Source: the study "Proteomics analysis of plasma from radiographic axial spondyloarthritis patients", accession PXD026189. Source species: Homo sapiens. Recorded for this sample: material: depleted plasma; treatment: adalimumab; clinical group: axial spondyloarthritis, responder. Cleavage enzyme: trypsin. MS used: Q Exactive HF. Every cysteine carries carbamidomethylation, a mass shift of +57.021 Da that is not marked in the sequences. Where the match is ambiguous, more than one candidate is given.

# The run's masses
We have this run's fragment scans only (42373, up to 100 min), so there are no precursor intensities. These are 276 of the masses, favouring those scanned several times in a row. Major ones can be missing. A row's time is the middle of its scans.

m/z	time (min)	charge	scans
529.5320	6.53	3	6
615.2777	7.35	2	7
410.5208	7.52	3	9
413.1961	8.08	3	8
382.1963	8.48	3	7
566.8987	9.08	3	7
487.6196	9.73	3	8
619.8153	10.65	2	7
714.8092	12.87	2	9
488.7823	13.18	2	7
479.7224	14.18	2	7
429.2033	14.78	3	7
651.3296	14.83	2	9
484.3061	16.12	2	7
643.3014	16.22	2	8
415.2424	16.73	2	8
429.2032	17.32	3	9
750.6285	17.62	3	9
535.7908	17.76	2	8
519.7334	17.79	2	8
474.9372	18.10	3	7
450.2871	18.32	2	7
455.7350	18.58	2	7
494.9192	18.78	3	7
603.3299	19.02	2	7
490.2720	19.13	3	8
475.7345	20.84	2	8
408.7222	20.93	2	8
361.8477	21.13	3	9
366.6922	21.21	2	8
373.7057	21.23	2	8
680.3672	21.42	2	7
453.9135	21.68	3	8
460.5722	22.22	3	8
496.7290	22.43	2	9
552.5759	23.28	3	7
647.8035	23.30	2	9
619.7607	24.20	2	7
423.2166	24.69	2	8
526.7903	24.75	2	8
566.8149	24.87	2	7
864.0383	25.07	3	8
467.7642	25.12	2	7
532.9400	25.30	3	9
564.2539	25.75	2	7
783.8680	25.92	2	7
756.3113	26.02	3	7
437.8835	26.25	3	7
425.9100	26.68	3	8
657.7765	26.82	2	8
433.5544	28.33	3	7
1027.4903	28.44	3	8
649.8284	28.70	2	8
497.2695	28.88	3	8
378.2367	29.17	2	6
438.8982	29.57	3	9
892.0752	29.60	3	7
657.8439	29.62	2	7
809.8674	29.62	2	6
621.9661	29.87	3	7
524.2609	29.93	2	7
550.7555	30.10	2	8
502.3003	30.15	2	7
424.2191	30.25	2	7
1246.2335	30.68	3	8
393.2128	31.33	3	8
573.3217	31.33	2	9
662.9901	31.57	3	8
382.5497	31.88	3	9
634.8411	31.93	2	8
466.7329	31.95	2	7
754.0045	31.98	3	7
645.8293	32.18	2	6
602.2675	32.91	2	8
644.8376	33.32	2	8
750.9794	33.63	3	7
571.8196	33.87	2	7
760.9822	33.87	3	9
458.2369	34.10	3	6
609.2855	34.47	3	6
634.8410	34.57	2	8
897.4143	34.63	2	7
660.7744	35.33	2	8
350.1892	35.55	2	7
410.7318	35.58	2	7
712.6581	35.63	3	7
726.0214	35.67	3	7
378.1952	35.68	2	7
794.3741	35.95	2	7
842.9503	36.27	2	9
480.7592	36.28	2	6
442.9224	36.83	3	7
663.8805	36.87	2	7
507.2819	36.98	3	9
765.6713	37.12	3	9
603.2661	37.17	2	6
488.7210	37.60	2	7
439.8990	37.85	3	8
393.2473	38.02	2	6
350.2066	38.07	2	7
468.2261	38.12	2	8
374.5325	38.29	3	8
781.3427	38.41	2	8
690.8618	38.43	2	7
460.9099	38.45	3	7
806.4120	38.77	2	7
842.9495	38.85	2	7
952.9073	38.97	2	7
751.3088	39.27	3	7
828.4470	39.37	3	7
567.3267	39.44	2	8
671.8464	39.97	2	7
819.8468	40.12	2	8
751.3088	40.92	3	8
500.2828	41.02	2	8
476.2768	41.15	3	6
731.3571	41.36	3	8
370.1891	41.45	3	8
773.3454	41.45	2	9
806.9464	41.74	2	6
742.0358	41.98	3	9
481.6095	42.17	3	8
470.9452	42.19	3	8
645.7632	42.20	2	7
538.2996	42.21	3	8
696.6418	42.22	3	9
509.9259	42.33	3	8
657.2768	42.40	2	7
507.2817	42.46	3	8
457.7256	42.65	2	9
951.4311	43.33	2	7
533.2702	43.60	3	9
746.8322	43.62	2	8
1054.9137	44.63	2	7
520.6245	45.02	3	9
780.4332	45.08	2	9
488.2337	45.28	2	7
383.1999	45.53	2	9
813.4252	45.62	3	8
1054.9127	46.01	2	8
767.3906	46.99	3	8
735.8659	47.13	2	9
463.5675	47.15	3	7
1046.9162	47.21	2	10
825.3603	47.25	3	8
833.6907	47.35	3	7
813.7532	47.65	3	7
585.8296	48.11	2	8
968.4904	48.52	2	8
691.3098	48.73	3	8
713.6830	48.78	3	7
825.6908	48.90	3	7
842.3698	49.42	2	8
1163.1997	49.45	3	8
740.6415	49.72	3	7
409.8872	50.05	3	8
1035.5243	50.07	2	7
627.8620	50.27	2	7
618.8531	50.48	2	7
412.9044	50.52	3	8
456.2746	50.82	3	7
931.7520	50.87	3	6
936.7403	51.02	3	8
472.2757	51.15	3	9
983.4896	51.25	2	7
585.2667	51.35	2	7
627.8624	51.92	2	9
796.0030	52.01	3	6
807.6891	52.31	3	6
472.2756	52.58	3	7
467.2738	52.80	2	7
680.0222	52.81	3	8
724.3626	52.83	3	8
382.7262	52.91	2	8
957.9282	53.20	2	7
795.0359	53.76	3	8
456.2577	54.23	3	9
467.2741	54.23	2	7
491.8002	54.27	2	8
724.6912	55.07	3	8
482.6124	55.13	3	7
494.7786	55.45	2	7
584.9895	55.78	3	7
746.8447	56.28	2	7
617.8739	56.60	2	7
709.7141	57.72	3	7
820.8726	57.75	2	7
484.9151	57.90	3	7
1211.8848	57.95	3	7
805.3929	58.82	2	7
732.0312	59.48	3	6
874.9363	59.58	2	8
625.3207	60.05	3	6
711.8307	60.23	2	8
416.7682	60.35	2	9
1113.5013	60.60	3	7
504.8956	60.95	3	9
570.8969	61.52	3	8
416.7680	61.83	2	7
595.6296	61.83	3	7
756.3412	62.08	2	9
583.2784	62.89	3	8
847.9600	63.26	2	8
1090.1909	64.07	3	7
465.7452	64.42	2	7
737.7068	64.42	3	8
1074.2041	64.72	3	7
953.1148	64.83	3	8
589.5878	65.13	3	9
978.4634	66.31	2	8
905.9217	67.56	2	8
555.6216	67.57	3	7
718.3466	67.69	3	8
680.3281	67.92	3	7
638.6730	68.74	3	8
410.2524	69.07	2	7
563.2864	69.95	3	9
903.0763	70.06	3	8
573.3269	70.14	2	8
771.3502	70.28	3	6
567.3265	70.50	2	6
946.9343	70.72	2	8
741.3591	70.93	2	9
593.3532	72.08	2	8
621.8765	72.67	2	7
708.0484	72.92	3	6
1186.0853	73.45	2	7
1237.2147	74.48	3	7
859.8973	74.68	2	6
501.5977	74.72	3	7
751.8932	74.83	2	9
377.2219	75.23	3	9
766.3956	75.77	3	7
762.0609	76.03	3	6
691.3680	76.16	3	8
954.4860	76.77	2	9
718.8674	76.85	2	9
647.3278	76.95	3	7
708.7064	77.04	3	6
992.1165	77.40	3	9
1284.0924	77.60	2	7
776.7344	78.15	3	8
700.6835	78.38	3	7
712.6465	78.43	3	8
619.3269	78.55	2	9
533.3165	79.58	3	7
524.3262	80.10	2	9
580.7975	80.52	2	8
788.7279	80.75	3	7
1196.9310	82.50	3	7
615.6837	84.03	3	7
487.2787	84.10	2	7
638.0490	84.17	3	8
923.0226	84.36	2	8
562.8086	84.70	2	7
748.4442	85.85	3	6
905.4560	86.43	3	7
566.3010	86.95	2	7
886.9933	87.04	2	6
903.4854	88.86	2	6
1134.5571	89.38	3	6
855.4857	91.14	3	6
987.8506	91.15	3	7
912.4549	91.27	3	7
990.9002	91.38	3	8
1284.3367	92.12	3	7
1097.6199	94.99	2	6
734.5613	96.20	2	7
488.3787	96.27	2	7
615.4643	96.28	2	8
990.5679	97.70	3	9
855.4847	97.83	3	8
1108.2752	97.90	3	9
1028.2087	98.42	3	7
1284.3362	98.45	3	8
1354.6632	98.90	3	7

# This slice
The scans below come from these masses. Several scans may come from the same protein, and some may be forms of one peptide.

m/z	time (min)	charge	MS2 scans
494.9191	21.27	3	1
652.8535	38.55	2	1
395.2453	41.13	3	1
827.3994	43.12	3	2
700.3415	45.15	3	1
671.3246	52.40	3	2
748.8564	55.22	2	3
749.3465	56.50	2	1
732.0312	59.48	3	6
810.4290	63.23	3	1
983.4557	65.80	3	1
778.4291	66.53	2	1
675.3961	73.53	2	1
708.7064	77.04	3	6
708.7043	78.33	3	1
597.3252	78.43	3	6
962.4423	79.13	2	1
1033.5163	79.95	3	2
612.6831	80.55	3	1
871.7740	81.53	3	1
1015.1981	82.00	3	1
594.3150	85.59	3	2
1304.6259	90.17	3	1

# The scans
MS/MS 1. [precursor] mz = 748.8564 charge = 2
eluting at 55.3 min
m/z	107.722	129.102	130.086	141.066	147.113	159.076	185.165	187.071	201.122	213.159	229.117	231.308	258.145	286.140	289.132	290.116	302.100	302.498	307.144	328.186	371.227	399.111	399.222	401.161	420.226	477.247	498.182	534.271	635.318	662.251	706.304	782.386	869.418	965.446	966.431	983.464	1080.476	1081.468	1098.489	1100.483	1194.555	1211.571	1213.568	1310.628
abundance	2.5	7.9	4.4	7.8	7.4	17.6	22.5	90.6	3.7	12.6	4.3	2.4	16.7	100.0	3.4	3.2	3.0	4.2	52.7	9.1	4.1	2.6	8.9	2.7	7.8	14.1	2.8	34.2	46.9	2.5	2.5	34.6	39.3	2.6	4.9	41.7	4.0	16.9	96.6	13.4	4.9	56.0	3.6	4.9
Ranking:
#1 GEVLDNSFTGGICK - 0.99
Source protein: Complement component C6 (C6, P13671)
Peak identities: 286.14 = b3, 1098.49 = y10, 187.07 = b2, 1211.57 = y11, 307.14 = y2, 635.32 = y6, 983.46 = y9, 869.42 = y8, 782.39 = y7, 534.27 = y5, 185.17 = int(VL-CO), 159.08 = a2, 1081.47 = y10-NH3, 258.15 = a3, 477.25 = y4, 213.16 = int(VL), 328.19 = int(VLD), 399.22 = b4, 129.10 = y1-H2O, 420.23 = y3, 147.11 = y1, 1194.56 = y11-NH3, 966.43 = y9-NH3, 130.09 = y1-NH3, 229.12 = int(EV), 371.23 = a4, 1080.48 = y10-H2O, 201.12 = int(EV-CO), 289.13 = y2-H2O, 290.12 = y2-NH3, 965.45 = y9-H2O

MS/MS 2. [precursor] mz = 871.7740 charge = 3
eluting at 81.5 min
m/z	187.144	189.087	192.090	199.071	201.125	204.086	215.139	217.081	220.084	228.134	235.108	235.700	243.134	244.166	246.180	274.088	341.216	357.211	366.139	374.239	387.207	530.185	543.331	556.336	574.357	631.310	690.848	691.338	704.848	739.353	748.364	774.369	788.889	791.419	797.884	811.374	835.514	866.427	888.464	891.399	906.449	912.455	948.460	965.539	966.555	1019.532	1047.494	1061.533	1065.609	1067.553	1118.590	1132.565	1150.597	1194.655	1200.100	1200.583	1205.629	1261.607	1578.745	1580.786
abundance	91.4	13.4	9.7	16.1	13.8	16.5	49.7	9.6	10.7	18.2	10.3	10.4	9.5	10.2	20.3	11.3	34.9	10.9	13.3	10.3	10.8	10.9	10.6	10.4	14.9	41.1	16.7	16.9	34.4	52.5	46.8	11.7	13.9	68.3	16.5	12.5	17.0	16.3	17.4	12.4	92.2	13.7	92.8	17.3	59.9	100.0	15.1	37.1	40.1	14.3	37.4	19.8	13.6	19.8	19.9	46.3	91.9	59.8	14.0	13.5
Ranking:
#1 TILD[-18.0106]DLRAEDHFSVIDFNQNIR - 0.10
#2 TILDD[-18.0106]LRAEDHFSVIDFNQNIR - 0.10
#3 TILDDLRAED[-18.0106]HFSVIDFNQNIR - 0.10
The site of the modification is ambiguous.
Source protein: Inter-alpha-trypsin inhibitor heavy chain H2 (ITIH2, P19823), if the peptide is right
Peak identities, taking the likeliest candidate: 1019.53 = y8, 906.45 = y7, 1205.63 = y10, 187.14 = a2, 791.42 = y6, 1261.61 = b11, 739.35 = b13-H2O(2+), 215.14 = b2, 748.36 = b13(2+), 631.31 = b11(2+), 1118.59 = y9, 704.85 = b12(2+), 1200.10 = y20(2+), 228.13 = int(NI), 797.88 = b14(2+), 788.89 = b14-H2O(2+), 235.11 = int(FS)

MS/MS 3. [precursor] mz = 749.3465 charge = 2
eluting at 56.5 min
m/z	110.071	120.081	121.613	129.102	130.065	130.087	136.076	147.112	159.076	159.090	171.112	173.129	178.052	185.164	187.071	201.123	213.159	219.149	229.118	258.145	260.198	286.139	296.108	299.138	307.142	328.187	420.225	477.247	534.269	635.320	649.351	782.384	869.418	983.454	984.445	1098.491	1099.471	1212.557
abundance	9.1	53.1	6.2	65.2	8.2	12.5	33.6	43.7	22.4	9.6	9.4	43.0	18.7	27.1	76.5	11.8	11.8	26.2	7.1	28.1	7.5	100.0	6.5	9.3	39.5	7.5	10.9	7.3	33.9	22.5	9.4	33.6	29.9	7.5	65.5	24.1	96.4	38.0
Against scan 1, the neutral mass is about 0.98 Da heavier. Recurring here: scan 1's y1, y2, y3, y4, y5, y6, y7 and y8. Shifted by that mass: that scan's y9 to 984.45, y10 to 1099.47, y11 to 1212.56.
Ranking:
#1 GEVLDN[+0.9840]SFTGGICK - 0.99
Source protein: Complement component C6 (C6, P13671)
Peak identities: 286.14 = b3, 1099.47 = y10, 187.07 = b2, 984.45 = y9, 129.10 = y1-H2O, 120.08 = immonium F, 147.11 = y1, 307.14 = y2, 1212.56 = y11, 534.27 = y5, 782.38 = y7, 869.42 = y8, 258.15 = a3, 185.16 = int(VL-CO), 635.32 = y6, 159.08 = a2, 130.09 = y1-NH3, 213.16 = int(VL), 201.12 = int(EV-CO), 420.23 = y3, 171.11 = int(GI), 328.19 = int(VLD), 477.25 = y4, 229.12 = int(EV)

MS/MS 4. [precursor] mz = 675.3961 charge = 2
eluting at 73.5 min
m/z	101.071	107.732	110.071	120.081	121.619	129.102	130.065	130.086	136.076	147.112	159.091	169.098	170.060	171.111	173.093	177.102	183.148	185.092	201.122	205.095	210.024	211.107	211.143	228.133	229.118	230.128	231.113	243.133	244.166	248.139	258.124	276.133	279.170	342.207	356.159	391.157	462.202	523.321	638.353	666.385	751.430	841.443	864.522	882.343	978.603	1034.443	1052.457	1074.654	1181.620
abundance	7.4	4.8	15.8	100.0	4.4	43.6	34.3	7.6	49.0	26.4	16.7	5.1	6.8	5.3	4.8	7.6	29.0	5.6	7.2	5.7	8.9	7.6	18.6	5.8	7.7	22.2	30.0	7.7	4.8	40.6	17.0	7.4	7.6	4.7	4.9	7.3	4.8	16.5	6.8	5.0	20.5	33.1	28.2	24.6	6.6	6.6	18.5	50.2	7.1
Ranking:
#1 QFPILLDFKTK - 0.99
Source protein: Heparin cofactor 2 (SERPIND1, P05546)
Peak identities: 120.08 = immonium F, 1074.65 = y9, 129.10 = y1-H2O, 248.14 = a2, 183.15 = int(PI-CO), 864.52 = y7, 147.11 = y1, 751.43 = y6, 211.14 = int(PI), 258.12 = b2-H2O, 523.32 = y4, 229.12 = int(LD), 130.09 = y1-NH3, 101.07 = a1, 276.13 = b2, 201.12 = int(LD-CO), 638.35 = y5, 666.39 = precursor-H2O(2+), 356.16 = b3-NH3

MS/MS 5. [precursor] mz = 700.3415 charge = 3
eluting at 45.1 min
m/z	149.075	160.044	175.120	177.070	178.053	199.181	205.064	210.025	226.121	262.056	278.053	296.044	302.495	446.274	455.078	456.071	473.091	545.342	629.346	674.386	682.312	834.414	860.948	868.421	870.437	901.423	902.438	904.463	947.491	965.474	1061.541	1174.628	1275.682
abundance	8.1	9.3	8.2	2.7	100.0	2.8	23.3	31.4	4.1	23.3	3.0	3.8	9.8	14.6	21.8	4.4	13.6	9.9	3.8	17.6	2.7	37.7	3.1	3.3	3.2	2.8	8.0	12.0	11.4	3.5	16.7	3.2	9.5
Ranking:
#1 M[+15.9949]GSSTSEKTLNICEVGTIR - 0.99
Source protein: Complement component C6 (C6, P13671)
Peak identities: 834.41 = y7, 205.06 = b2, 674.39 = y6, 1061.54 = y9, 446.27 = y4, 904.46 = y16(2+), 947.49 = y8, 545.34 = y5, 1275.68 = y11, 175.12 = y1, 629.35 = y11-H2O(2+), 1174.63 = y10, 860.95 = y15(2+), 177.07 = a2

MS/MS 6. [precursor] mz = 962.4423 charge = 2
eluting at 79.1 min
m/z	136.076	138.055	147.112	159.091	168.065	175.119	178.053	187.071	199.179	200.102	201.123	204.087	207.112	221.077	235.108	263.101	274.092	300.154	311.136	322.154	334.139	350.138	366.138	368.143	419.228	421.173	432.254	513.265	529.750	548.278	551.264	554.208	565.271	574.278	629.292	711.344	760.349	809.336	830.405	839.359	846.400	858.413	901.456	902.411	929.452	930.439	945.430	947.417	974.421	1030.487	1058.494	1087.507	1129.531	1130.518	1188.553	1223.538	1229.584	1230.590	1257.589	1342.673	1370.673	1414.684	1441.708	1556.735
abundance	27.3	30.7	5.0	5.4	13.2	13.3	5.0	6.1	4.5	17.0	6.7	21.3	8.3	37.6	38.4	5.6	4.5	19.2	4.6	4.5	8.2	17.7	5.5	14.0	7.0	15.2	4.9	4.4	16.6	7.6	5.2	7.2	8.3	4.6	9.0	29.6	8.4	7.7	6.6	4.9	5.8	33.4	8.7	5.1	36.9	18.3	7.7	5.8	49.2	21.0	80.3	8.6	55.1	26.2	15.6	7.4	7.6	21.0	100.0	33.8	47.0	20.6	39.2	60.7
Ranking:
#1 VREYYFAEAQIADFSD - 0.99
Source protein: Heparin cofactor 2 (SERPIND1, P05546)
Peak identities: 1257.59 = b10, 1058.49 = b8, 1556.74 = b13, 1129.53 = b9, 1370.67 = b11, 1441.71 = b12, 235.11 = int(FS), 221.08 = y2, 929.45 = b7, 1342.67 = a11, 858.41 = b6, 711.34 = b5, 136.08 = immonium Y, 300.15 = int(IAD), 350.14 = y3-H2O, 200.10 = int(AQ), 529.75 = b8(2+), 421.17 = int(ADFS), 368.14 = y3, 629.29 = b10(2+), 901.46 = a7, 565.27 = b9(2+), 207.11 = int(FS-CO), 334.14 = int(ADF), 548.28 = b4, 554.21 = y5, 187.07 = int(AD), 263.10 = int(DF), 311.14 = int(YF)

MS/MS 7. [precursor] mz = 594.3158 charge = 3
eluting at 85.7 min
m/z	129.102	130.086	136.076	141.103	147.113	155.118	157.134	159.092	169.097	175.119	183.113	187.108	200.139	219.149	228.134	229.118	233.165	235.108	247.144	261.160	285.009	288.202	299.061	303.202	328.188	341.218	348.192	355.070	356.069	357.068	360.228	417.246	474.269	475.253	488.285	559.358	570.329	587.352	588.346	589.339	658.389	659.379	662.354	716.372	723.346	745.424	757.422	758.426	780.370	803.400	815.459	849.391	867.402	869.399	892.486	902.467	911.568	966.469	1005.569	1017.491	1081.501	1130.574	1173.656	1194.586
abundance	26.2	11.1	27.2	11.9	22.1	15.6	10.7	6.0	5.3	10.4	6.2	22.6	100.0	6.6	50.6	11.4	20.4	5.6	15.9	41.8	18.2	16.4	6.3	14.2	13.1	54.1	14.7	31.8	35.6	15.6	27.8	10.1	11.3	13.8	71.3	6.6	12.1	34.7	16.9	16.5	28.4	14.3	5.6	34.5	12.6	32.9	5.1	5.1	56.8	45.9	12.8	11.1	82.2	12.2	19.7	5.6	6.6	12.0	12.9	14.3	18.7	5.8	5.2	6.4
Ranking:
#1 NILFVIDVSGSM[+15.9949]WGVK - 0.99
Source protein: Inter-alpha-trypsin inhibitor heavy chain H2 (ITIH2, P19823)
Peak identities: 200.14 = a2, 867.40 = y8, 488.29 = b4, 780.37 = y7, 341.22 = b3, 228.13 = b2, 803.40 = y8-CH4SO, 261.16 = int(LF), 587.35 = b5, 716.37 = y7-CH4SO, 360.23 = int(LFV), 129.10 = y1-H2O, 187.11 = int(VS), 147.11 = y1, 233.17 = int(LF-CO), 1081.50 = y10, 247.14 = int(FV), 303.20 = y3, 475.25 = int(FVID), 328.19 = int(VID), 815.46 = b7, 723.35 = y6, 570.33 = b5-NH3, 966.47 = y9, 229.12 = int(ID), 130.09 = y1-NH3, 849.39 = y8-H2O, 559.36 = a5, 219.15 = int(FV-CO), 1194.59 = y11, 159.09 = immonium W, 902.47 = y9-CH4SO, 169.10 = int(VS-H2O)

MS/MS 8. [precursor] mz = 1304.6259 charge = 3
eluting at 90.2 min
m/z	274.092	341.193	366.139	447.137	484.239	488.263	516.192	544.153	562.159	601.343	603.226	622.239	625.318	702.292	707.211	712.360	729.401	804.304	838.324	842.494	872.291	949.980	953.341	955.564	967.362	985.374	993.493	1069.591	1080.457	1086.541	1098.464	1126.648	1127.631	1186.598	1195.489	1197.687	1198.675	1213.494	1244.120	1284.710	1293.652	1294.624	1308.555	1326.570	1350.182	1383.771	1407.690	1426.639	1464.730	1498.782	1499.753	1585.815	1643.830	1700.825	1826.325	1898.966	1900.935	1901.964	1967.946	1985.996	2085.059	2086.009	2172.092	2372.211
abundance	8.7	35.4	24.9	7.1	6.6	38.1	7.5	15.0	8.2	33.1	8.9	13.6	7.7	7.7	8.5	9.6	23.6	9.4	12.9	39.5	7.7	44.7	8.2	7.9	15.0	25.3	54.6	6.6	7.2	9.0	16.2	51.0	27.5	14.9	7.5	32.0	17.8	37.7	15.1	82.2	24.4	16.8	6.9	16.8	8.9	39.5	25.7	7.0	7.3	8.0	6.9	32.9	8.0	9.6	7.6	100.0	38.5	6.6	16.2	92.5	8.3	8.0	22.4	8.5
Ranking:
#1 IFSEDDDYIDIVDSLSVSPTDSDVSAGNILQLFHGK - 0.99
Source protein: Heparin cofactor 2 (SERPIND1, P05546)
Peak identities: 1898.97 = y18, 1986.00 = y19, 1284.71 = y12, 993.49 = y19(2+), 1126.65 = y10, 949.98 = y18(2+), 842.49 = y7, 1383.77 = y13, 488.26 = y4, 1213.49 = b10, 341.19 = y3, 601.34 = y5, 1585.82 = y15, 1197.69 = y11, 1407.69 = y27(2+), 985.37 = b8, 1293.65 = y25(2+), 729.40 = y6, 2172.09 = y21, 1326.57 = b11, 1967.95 = y19-H2O, 1098.46 = b9, 1244.12 = y24(2+), 967.36 = b8-H2O, 1186.60 = y23(2+), 804.30 = b7-H2O, 1086.54 = y21(2+), 1350.18 = y26(2+), 2372.21 = y23, 2085.06 = y20, 1498.78 = y14, 955.56 = y8, 1195.49 = b10-H2O, 516.19 = int(PTDSD), 1080.46 = b9-H2O, 447.14 = int(SEDD), 1308.56 = b11-H2O

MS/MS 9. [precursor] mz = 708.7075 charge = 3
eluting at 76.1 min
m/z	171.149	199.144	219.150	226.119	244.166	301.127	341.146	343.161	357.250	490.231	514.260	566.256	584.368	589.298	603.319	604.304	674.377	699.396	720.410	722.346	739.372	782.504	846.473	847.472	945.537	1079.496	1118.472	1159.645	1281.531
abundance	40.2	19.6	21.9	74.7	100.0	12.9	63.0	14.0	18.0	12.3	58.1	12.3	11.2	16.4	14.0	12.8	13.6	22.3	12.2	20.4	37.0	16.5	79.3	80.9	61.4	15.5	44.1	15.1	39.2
Ranking:
#1 VVNNSPQPQN[+0.9840]VVFDVQIPK at M+1 - 0.85
Source protein: Inter-alpha-trypsin inhibitor heavy chain H2 (ITIH2, P19823)
Peak identities: 244.17 = y2, 847.47 = y7+i, 846.47 = y7, 226.12 = int(PQ), 341.15 = int(PQN[+0.9840]), 945.54 = y8, 514.26 = b5, 171.15 = a2, 739.37 = b7, 699.40 = y6, 722.35 = b7-NH3, 199.14 = b2, 357.25 = y3, 1079.50 = b10, 1159.65 = y10, 343.16 = int(QN[+0.9840]V), 566.26 = int(PQPQN[+0.9840]), 490.23 = int(FDVQ), 584.37 = y5

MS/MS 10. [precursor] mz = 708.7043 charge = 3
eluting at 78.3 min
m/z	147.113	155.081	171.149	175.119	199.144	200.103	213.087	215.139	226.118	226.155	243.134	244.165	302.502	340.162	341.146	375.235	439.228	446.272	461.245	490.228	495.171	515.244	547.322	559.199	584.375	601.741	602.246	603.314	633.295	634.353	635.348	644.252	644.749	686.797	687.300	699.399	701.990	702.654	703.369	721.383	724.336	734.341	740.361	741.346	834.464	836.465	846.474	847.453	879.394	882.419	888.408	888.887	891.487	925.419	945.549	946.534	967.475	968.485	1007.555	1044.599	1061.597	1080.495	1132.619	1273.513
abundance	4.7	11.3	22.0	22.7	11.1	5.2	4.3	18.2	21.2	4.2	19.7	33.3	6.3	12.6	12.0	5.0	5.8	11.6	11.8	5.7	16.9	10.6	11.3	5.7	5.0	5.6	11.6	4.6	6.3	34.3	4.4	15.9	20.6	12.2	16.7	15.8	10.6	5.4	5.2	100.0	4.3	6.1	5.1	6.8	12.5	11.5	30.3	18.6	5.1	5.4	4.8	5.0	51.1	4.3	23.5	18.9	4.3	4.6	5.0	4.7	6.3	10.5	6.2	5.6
Ranking:
#1 VVNN[+0.9840]SPQPQ[+0.9840]NVVFDVQIPK - 0.20
#2 VVNN[+0.9840]SPQ[+0.9840]PQNVVFDVQIPK - 0.20
#3 VVNN[+0.9840]SPQPQN[+0.9840]VVFDVQIPK - 0.15
#4 VVN[+0.9840]NSPQPQ[+0.9840]NVVFDVQIPK - 0.15
The site of the modification is ambiguous.
Source protein: Inter-alpha-trypsin inhibitor heavy chain H2 (ITIH2, P19823), if the peptide is right
Peak identities, taking the likeliest candidate: 244.17 = y2, 846.47 = y7, 945.55 = y8, 171.15 = a2, 699.40 = y6, 341.15 = int(PQ[+0.9840]N), 199.14 = b2, 515.24 = b5, 1080.50 = b10, 490.23 = int(FDVQ), 740.36 = b7, 584.38 = y5, 147.11 = y1, 1044.60 = y9, 635.35 = y11-H2O(2+), 226.16 = y2-H2O

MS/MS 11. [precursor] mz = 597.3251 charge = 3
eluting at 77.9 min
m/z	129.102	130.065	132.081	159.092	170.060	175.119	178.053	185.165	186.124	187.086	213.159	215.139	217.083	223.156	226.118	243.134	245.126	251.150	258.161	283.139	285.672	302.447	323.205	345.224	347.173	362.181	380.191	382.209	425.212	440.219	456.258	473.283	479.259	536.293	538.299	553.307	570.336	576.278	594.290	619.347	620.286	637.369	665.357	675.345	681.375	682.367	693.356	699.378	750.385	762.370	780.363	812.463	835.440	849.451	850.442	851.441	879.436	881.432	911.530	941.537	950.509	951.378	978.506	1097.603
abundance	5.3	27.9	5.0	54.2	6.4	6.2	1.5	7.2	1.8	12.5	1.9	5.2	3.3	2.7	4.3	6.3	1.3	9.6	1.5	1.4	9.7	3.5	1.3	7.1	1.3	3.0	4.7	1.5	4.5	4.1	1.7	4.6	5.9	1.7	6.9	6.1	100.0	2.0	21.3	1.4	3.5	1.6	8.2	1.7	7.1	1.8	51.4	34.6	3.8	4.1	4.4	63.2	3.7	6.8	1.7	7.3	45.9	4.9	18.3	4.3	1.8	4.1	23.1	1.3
Ranking:
#1 HLEVDVWVIEPQGLR - 0.99
Source protein: Inter-alpha-trypsin inhibitor heavy chain H2 (ITIH2, P19823)
Peak identities: 570.34 = y5, 812.46 = y7, 159.09 = immonium W, 693.36 = b6, 879.44 = b7, 699.38 = y6, 978.51 = b8, 594.29 = b5, 911.53 = y8, 285.67 = y5(2+), 251.15 = b2, 665.36 = a6, 851.44 = a7, 185.17 = int(VI-CO), 345.22 = y3, 243.13 = int(LE), 175.12 = y1, 553.31 = y5-NH3, 479.26 = b4, 215.14 = int(LE-CO), 380.19 = b3, 473.28 = y4, 226.12 = int(PQ), 440.22 = b7(2+), 362.18 = b3-H2O, 223.16 = a2, 576.28 = b5-H2O, 213.16 = int(VI), 950.51 = a8, 675.35 = b6-H2O, 456.26 = y4-NH3, 283.14 = int(PQG), 1097.60 = y9

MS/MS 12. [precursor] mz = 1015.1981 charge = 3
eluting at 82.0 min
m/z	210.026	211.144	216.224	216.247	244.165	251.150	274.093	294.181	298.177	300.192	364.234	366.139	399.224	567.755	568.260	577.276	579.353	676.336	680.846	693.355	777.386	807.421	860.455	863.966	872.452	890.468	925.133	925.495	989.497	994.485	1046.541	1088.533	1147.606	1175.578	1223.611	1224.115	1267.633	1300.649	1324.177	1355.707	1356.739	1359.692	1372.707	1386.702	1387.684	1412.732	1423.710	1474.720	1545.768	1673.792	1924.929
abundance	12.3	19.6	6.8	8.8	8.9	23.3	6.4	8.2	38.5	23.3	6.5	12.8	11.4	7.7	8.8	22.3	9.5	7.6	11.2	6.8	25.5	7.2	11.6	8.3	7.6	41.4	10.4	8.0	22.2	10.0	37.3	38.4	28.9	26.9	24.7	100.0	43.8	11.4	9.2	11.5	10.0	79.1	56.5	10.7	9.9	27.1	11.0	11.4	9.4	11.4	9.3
Ranking:
#1 VVTPLSPPTNLHLEAN[+0.9840]PDTGVLTVSWER - 0.95
Source protein: Fibronectin (FN1, P02751)
Peak identities: 1224.12 = y22(2+), 1359.69 = y12, 1372.71 = y25(2+), 1267.63 = y23(2+), 890.47 = y7, 298.18 = int(VTP), 1147.61 = y10, 1175.58 = y21(2+), 777.39 = y6, 251.15 = int(LH), 300.19 = b3, 577.28 = y4, 211.14 = int(PL), 399.22 = int(TPLS), 1474.72 = y13, 579.35 = b6-H2O, 1545.77 = y14, 1924.93 = y17, 1324.18 = y24(2+), 872.45 = y7-H2O, 676.34 = y5, 364.23 = int(LHL)

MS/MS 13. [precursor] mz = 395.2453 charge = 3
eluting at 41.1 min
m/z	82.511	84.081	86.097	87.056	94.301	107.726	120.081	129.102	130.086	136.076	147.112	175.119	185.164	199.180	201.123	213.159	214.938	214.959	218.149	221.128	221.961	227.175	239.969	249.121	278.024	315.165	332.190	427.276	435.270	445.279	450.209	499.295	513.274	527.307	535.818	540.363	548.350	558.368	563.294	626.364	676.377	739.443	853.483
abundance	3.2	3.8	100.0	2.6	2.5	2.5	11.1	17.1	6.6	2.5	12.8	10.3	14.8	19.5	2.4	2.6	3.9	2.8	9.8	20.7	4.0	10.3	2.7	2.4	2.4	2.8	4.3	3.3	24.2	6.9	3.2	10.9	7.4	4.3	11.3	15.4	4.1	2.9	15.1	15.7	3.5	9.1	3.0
Ranking:
#1 IQRLN[+0.9840]ILNAK - 0.55
#2 IQ[+0.9840]RLNILNAK - 0.45
The site of the modification is ambiguous.
Source protein: Heparin cofactor 2 (SERPIND1, P05546)
Peak identities, taking the likeliest candidate: 86.10 = immonium L/I, 199.18 = int(IL-CO), 129.10 = y1-H2O, 626.36 = b5, 147.11 = y1, 535.82 = y9(2+), 227.18 = int(IL), 218.15 = y2, 739.44 = b6, 513.27 = int(QRLN[+0.9840]), 445.28 = y4, 130.09 = y1-NH3, 332.19 = y3, 527.31 = y9-NH3(2+), 84.08 = immonium K-NH3, 558.37 = y5, 315.17 = y3-NH3, 87.06 = immonium N, 201.12 = y2-NH3

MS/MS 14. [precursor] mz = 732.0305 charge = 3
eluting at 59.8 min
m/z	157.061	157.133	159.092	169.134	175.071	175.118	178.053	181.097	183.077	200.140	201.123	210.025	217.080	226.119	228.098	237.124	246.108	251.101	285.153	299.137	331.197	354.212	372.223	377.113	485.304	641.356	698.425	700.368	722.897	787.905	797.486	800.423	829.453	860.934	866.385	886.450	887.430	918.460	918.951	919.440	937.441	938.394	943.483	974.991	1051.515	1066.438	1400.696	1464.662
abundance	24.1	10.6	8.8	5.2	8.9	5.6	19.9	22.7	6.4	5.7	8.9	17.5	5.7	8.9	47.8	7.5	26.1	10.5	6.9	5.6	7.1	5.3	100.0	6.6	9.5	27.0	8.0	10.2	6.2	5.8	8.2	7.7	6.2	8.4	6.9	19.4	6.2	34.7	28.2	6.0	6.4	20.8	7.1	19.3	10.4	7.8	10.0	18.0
Ranking:
#1 SSALDM[+15.9949]ENFRTEVNVLPGAK - 0.90
Source protein: Inter-alpha-trypsin inhibitor heavy chain H2 (ITIH2, P19823)
Peak identities: 372.22 = y4, 228.10 = b3-H2O, 246.11 = b3, 157.06 = b2-H2O, 974.99 = y17(2+), 485.30 = y5, 201.12 = y2-NH3, 226.12 = int(PGA), 175.07 = b2, 860.93 = y15(2+), 797.49 = y8, 722.90 = y13(2+), 200.14 = y2-H2O, 354.21 = y4-H2O

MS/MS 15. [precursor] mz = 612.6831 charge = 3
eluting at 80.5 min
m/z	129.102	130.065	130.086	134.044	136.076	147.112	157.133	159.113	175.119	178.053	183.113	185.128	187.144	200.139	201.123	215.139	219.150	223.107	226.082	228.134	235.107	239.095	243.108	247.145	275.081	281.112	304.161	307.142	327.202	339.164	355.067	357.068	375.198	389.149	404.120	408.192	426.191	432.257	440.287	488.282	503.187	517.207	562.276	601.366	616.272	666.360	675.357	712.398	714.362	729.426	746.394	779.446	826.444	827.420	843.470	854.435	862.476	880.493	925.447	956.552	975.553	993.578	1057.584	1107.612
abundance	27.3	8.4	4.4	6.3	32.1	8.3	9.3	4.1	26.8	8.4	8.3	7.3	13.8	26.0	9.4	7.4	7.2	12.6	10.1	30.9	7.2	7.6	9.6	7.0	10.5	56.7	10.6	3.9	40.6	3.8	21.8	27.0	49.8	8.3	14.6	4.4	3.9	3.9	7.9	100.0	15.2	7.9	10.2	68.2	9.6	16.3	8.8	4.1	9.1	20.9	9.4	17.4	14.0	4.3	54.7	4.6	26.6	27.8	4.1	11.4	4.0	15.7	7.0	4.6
Ranking:
#1 KLW[+3.9949]AYLTINQLLAER - 0.85
Source protein: Inter-alpha-trypsin inhibitor heavy chain H2 (ITIH2, P19823)
Peak identities: 488.28 = y4, 601.37 = y5, 843.47 = y7, 375.20 = y3, 136.08 = immonium Y, 228.13 = int(IN), 880.49 = b7, 175.12 = y1, 862.48 = b7-H2O, 200.14 = int(IN-CO), 729.43 = y6, 779.45 = b6, 666.36 = b5, 993.58 = b8, 826.44 = y7-NH3, 187.14 = int(LT-CO), 956.55 = y8, 304.16 = y2, 243.11 = int(NQ), 157.13 = int(LA-CO), 215.14 = int(LT), 185.13 = int(LA), 235.11 = int(AY), 1107.61 = b9, 712.40 = y6-NH3, 432.26 = b3

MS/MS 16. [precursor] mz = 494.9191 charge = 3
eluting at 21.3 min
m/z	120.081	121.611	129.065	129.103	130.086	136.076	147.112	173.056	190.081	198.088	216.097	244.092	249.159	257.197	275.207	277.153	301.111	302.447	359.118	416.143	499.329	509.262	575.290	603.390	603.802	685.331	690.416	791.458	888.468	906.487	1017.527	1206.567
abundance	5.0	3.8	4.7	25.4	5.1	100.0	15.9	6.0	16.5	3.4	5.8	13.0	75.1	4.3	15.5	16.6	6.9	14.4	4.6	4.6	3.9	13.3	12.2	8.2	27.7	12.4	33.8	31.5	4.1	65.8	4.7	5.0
Ranking:
#1 IYGN[+0.9840]QDTSSQLKK - 0.55
#2 IYGNQ[+0.9840]DTSSQLKK - 0.40
The site of the modification is ambiguous.
Source protein: Inter-alpha-trypsin inhibitor heavy chain H2 (ITIH2, P19823)
Peak identities, taking the likeliest candidate: 136.08 = immonium Y, 249.16 = a2, 906.49 = y8, 690.42 = y6, 791.46 = y7, 603.80 = y11(2+), 129.10 = y1-H2O, 277.15 = b2, 147.11 = y1, 275.21 = y2, 509.26 = y9-NH3(2+), 244.09 = int(N[+0.9840]Q), 685.33 = y12(2+), 575.29 = y10(2+), 603.39 = y5, 301.11 = int(GN[+0.9840]Q), 173.06 = int(GN[+0.9840]), 216.10 = int(SQ), 130.09 = y1-NH3, 1017.53 = y9-NH3, 416.14 = int(GN[+0.9840]QD), 359.12 = int(N[+0.9840]QD), 257.20 = y2-H2O, 888.47 = y8-H2O, 499.33 = y4-NH3, 198.09 = int(SQ-H2O)

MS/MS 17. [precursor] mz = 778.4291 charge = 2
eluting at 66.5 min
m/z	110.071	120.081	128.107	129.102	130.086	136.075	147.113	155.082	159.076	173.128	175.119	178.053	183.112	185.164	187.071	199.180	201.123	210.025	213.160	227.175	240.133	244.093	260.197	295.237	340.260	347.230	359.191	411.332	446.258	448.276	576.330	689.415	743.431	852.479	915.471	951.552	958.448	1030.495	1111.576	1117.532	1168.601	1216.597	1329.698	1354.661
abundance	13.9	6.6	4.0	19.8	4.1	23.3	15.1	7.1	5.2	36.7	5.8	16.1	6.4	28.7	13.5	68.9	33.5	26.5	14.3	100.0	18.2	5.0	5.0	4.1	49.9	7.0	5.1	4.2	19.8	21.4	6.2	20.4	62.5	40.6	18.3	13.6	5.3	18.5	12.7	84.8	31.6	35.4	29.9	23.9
Ranking:
#1 IILVSDGDPTVGELK - 0.99
Source protein: Inter-alpha-trypsin inhibitor heavy chain H2 (ITIH2, P19823)
Peak identities: 227.18 = b2, 1117.53 = y11, 199.18 = a2, 743.43 = y7, 340.26 = b3, 173.13 = int(TV-CO), 1216.60 = y12, 201.12 = int(TV), 1329.70 = y13, 185.16 = int(LV-CO), 446.26 = y4, 129.10 = y1-H2O, 1030.50 = y10, 915.47 = y9, 147.11 = y1, 213.16 = int(LV), 187.07 = int(GE), 183.11 = int(TV-H2O), 159.08 = int(GE-CO), 260.20 = y2, 130.09 = y1-NH3

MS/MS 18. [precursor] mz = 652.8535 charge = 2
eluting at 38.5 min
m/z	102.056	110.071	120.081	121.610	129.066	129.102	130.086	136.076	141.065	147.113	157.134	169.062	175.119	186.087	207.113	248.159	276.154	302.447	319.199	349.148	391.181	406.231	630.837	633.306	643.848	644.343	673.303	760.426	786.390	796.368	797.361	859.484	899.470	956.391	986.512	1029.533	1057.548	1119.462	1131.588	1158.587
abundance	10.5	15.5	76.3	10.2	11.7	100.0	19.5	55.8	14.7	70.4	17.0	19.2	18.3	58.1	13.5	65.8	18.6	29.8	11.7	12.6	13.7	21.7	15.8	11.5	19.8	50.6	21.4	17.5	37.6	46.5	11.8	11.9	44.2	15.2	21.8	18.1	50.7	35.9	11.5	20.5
Ranking:
#1 TWRNDLISATK - 0.99
Source protein: Inter-alpha-trypsin inhibitor heavy chain H2 (ITIH2, P19823)
Peak identities: 129.10 = y1-H2O, 147.11 = y1, 248.16 = y2, 1057.55 = b9, 644.34 = precursor-NH3(2+), 899.47 = b7, 786.39 = b6, 986.51 = b8, 406.23 = y4, 673.30 = b5, 1158.59 = b10, 643.85 = precursor-H2O(2+), 130.09 = y1-NH3, 319.20 = y3

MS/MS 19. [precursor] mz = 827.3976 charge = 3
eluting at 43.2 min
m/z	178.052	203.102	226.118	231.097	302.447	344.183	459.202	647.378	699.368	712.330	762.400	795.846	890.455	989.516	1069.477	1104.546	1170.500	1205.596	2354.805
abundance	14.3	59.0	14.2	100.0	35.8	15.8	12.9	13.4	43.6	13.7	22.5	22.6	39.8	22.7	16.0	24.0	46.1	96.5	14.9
Ranking:
#1 TEIDKPSQM[+15.9949]Q[+0.9840]VTDVQDNSISVK at M+1 - 0.35
#2 TEIDKPSQ[+0.9840]M[+15.9949]QVTDVQDNSISVK at M+1 - 0.35
#3 TEIDKPSQ[+0.9840]M[+15.9949]Q[+0.9840]VTDVQDNSISVK - 0.15
Either deamidation, or the instrument picked a heavier isotope.
Source protein: Fibronectin (FN1, P02751)
Peak identities, taking the likeliest candidate: 231.10 = b2, 1205.60 = y11, 203.10 = a2, 890.46 = y8, 1104.55 = y10, 989.52 = y9, 762.40 = y7, 344.18 = b3, 647.38 = y6, 459.20 = b4

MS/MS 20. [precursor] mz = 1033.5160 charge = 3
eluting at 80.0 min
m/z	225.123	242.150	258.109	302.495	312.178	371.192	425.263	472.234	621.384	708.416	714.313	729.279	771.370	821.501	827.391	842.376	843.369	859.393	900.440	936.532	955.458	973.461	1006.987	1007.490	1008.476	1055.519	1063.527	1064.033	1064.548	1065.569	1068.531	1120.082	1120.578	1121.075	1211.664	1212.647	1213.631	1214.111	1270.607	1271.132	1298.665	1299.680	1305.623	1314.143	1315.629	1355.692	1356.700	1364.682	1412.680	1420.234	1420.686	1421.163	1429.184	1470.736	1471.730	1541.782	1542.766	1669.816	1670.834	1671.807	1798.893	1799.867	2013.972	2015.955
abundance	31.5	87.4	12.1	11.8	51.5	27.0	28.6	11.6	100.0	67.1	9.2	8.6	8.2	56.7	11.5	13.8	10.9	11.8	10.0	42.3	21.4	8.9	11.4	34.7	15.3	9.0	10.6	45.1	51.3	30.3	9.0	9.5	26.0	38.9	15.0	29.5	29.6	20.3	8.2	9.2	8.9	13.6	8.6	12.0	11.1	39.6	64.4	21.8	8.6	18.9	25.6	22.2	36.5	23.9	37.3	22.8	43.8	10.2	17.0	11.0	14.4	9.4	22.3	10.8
Ranking:
#1 LQETSNWLLSQQQADGSFQ[+0.9840]DLSPVIHR - 0.99
Source protein: Complement C4-B (C4B, P0C0L5)
Peak identities: 621.38 = y5, 242.15 = b2, 708.42 = y6, 1356.70 = y12, 821.50 = y7, 312.18 = y2, 1064.03 = y19(2+), 1542.77 = y14, 936.53 = y8, 1355.69 = y24-H2O(2+), 1121.08 = y20(2+)+i, 1471.73 = y13, 1429.18 = y25(2+), 1007.49 = y18(2+), 225.12 = b2-NH3, 1065.57 = y9, 1213.63 = y21(2+), 1212.65 = y10, 425.26 = y3, 371.19 = b3, 1120.58 = y20(2+), 1420.69 = y25-NH3(2+), 2013.97 = y18, 1364.68 = y24(2+), 955.46 = b8-NH3, 1670.83 = y15, 1798.89 = y16, 842.38 = b7-NH3, 1299.68 = y11, 258.11 = int(QE), 1314.14 = y23(2+), 859.39 = b7, 472.23 = b4, 827.39 = y15-NH3(2+), 2015.96 = b18-H2O, 1799.87 = b16, 1055.52 = y19-NH3(2+), 1068.53 = b9-NH3, 1305.62 = y23-NH3(2+)

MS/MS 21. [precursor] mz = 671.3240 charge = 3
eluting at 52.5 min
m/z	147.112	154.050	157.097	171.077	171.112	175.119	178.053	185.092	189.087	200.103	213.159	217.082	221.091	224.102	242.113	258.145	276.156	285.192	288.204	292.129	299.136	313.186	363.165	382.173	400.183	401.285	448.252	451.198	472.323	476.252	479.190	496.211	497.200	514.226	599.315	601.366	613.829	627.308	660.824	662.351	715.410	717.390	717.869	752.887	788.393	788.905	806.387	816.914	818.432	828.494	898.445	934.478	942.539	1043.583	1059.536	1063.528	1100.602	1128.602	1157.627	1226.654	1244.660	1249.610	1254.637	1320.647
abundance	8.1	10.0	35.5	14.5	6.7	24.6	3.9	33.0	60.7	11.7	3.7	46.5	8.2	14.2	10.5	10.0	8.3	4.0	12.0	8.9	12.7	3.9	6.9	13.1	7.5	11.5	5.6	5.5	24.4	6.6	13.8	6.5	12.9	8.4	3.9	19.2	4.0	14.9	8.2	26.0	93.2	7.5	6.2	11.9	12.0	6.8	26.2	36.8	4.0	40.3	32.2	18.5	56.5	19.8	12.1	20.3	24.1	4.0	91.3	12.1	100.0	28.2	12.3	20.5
Ranking:
#1 SEYGAALAWEKGSSGLEEK - 0.99
Source protein: Complement component C6 (C6, P13671)
Peak identities: 189.09 = a2, 217.08 = b2, 816.91 = y16(2+), 898.45 = y17(2+), 1249.61 = y11, 806.39 = y8, 1320.65 = y12, 1063.53 = y10, 934.48 = y9, 788.39 = y15(2+), 752.89 = y14(2+), 200.10 = int(GAA), 258.15 = y2-H2O, 292.13 = int(YGA), 276.16 = y2, 660.82 = y12(2+), 147.11 = y1, 363.17 = int(YGAA), 313.19 = int(GAAL)

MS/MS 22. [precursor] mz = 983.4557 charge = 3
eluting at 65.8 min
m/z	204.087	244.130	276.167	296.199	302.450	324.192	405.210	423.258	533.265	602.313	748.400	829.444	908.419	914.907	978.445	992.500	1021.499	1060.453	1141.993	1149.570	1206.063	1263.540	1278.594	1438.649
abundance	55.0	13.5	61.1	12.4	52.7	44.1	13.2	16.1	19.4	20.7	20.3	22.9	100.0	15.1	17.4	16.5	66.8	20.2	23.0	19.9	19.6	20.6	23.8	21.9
Ranking:
#1 [-17.0265]-QIVVDKYYQENFCEQICSKQETR - 0.99
Source protein: Complement component C6 (C6, P13671)
Peak identities: 908.42 = y7, 1021.50 = y8, 276.17 = y2, 324.19 = b3, 1278.59 = y10, 1141.99 = y17(2+), 829.44 = b7, 1438.65 = y11, 1263.54 = y19(2+), 748.40 = y6, 1060.45 = y16(2+), 1149.57 = y9, 1206.06 = y18(2+), 533.27 = y4, 992.50 = b8, 423.26 = b4, 914.91 = y14(2+), 244.13 = int(DK), 405.21 = y3, 296.20 = a3

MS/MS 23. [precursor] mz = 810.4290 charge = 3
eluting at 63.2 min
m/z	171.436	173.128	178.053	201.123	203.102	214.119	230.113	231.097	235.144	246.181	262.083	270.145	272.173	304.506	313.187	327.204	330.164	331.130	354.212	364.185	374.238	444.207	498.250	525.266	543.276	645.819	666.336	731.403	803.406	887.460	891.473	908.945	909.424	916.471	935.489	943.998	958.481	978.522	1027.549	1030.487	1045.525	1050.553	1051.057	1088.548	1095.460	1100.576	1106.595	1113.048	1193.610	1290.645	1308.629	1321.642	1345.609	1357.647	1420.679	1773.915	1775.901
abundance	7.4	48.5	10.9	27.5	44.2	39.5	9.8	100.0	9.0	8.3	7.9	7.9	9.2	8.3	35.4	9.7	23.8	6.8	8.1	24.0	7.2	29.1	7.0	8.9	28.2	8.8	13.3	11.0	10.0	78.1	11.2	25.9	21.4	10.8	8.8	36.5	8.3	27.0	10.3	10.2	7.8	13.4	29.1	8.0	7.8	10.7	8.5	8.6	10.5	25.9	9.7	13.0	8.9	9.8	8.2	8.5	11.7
Ranking:
#1 TEVNVLPGAKVQ[+0.9840]FELHYQEVK - 0.95
Source protein: Inter-alpha-trypsin inhibitor heavy chain H2 (ITIH2, P19823)
Peak identities: 231.10 = b2, 887.46 = y15(2+), 203.10 = a2, 214.12 = int(VN), 944.00 = y16(2+), 313.19 = int(VNV), 1051.06 = y18(2+)+i, 444.21 = b4, 543.28 = b5, 330.16 = b3, 1050.55 = y18(2+), 666.34 = y5, 1321.64 = y10, 916.47 = y7, 803.41 = y6, 327.20 = int(NVL), 525.27 = b5-H2O, 935.49 = y16-NH3(2+), 1773.92 = y15, 246.18 = y2, 354.21 = int(PGAK), 1045.53 = y8

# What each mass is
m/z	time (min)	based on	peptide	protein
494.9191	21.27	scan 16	IYGN[+0.9840]QDTSSQLKK (site uncertain)	ITIH2
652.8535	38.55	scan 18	TWRNDLISATK	ITIH2
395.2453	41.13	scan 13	IQRLN[+0.9840]ILNAK (site uncertain)	SERPIND1
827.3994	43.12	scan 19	TEIDKPSQM[+15.9949]Q[+0.9840]VTDVQDNSISVK at M+1 (uncertain)	FN1
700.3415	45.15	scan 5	M[+15.9949]GSSTSEKTLNICEVGTIR	C6
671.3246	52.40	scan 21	SEYGAALAWEKGSSGLEEK	C6
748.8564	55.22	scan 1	GEVLDNSFTGGICK	C6
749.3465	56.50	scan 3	GEVLDN[+0.9840]SFTGGICK	C6
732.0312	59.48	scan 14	SSALDM[+15.9949]ENFRTEVNVLPGAK	ITIH2
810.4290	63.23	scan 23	TEVNVLPGAKVQ[+0.9840]FELHYQEVK	ITIH2
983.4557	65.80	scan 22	[-17.0265]-QIVVDKYYQENFCEQICSKQETR	C6
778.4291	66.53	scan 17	IILVSDGDPTVGELK	ITIH2
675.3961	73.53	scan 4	QFPILLDFKTK	SERPIND1
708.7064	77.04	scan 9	VVNNSPQPQN[+0.9840]VVFDVQIPK at M+1	ITIH2
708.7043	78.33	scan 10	VVNN[+0.9840]SPQPQ[+0.9840]NVVFDVQIPK (only a guess)	ITIH2, if the peptide is right
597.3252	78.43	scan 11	HLEVDVWVIEPQGLR	ITIH2
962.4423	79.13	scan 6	VREYYFAEAQIADFSD	SERPIND1
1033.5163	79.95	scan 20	LQETSNWLLSQQQADGSFQ[+0.9840]DLSPVIHR	C4B
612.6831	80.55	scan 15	KLW[+3.9949]AYLTINQLLAER	ITIH2
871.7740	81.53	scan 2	TILD[-18.0106]DLRAEDHFSVIDFNQNIR (only a guess)	ITIH2, if the peptide is right
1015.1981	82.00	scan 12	VVTPLSPPTNLHLEAN[+0.9840]PDTGVLTVSWER	FN1
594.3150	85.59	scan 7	NILFVIDVSGSM[+15.9949]WGVK	ITIH2
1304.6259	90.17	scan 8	IFSEDDDYIDIVDSLSVSPTDSDVSAGNILQLFHGK	SERPIND1

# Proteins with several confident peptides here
- Scans 1, 3, 5, 21 and 22: 4 peptides of Complement component C6 (C6, P13671). These scans cover residues 49-71, 206-219, 449-467 and 900-918 of its 934 residues.
- Scans 4, 6, 8 and 13: 4 peptides of Heparin cofactor 2 (SERPIND1, P05546). These scans cover residues 85-120, 123-132 and 229-255 of its 499 residues.
- Scans 7, 9, 11, 14, 15, 16, 17, 18 and 23: 9 peptides of Inter-alpha-trypsin inhibitor heavy chain H2 (ITIH2, P19823). These scans cover residues 94-112, 157-187, 208-222, 310-325, 357-367, 416-430, 476-488 and 582-596 of its 946 residues. Scans 2 and 10 may belong here too.
- Scans 12 and 19: 2 peptides of Fibronectin (FN1, P02751). These scans cover residues 1170-1197 and 1631-1652 of its 2477 residues.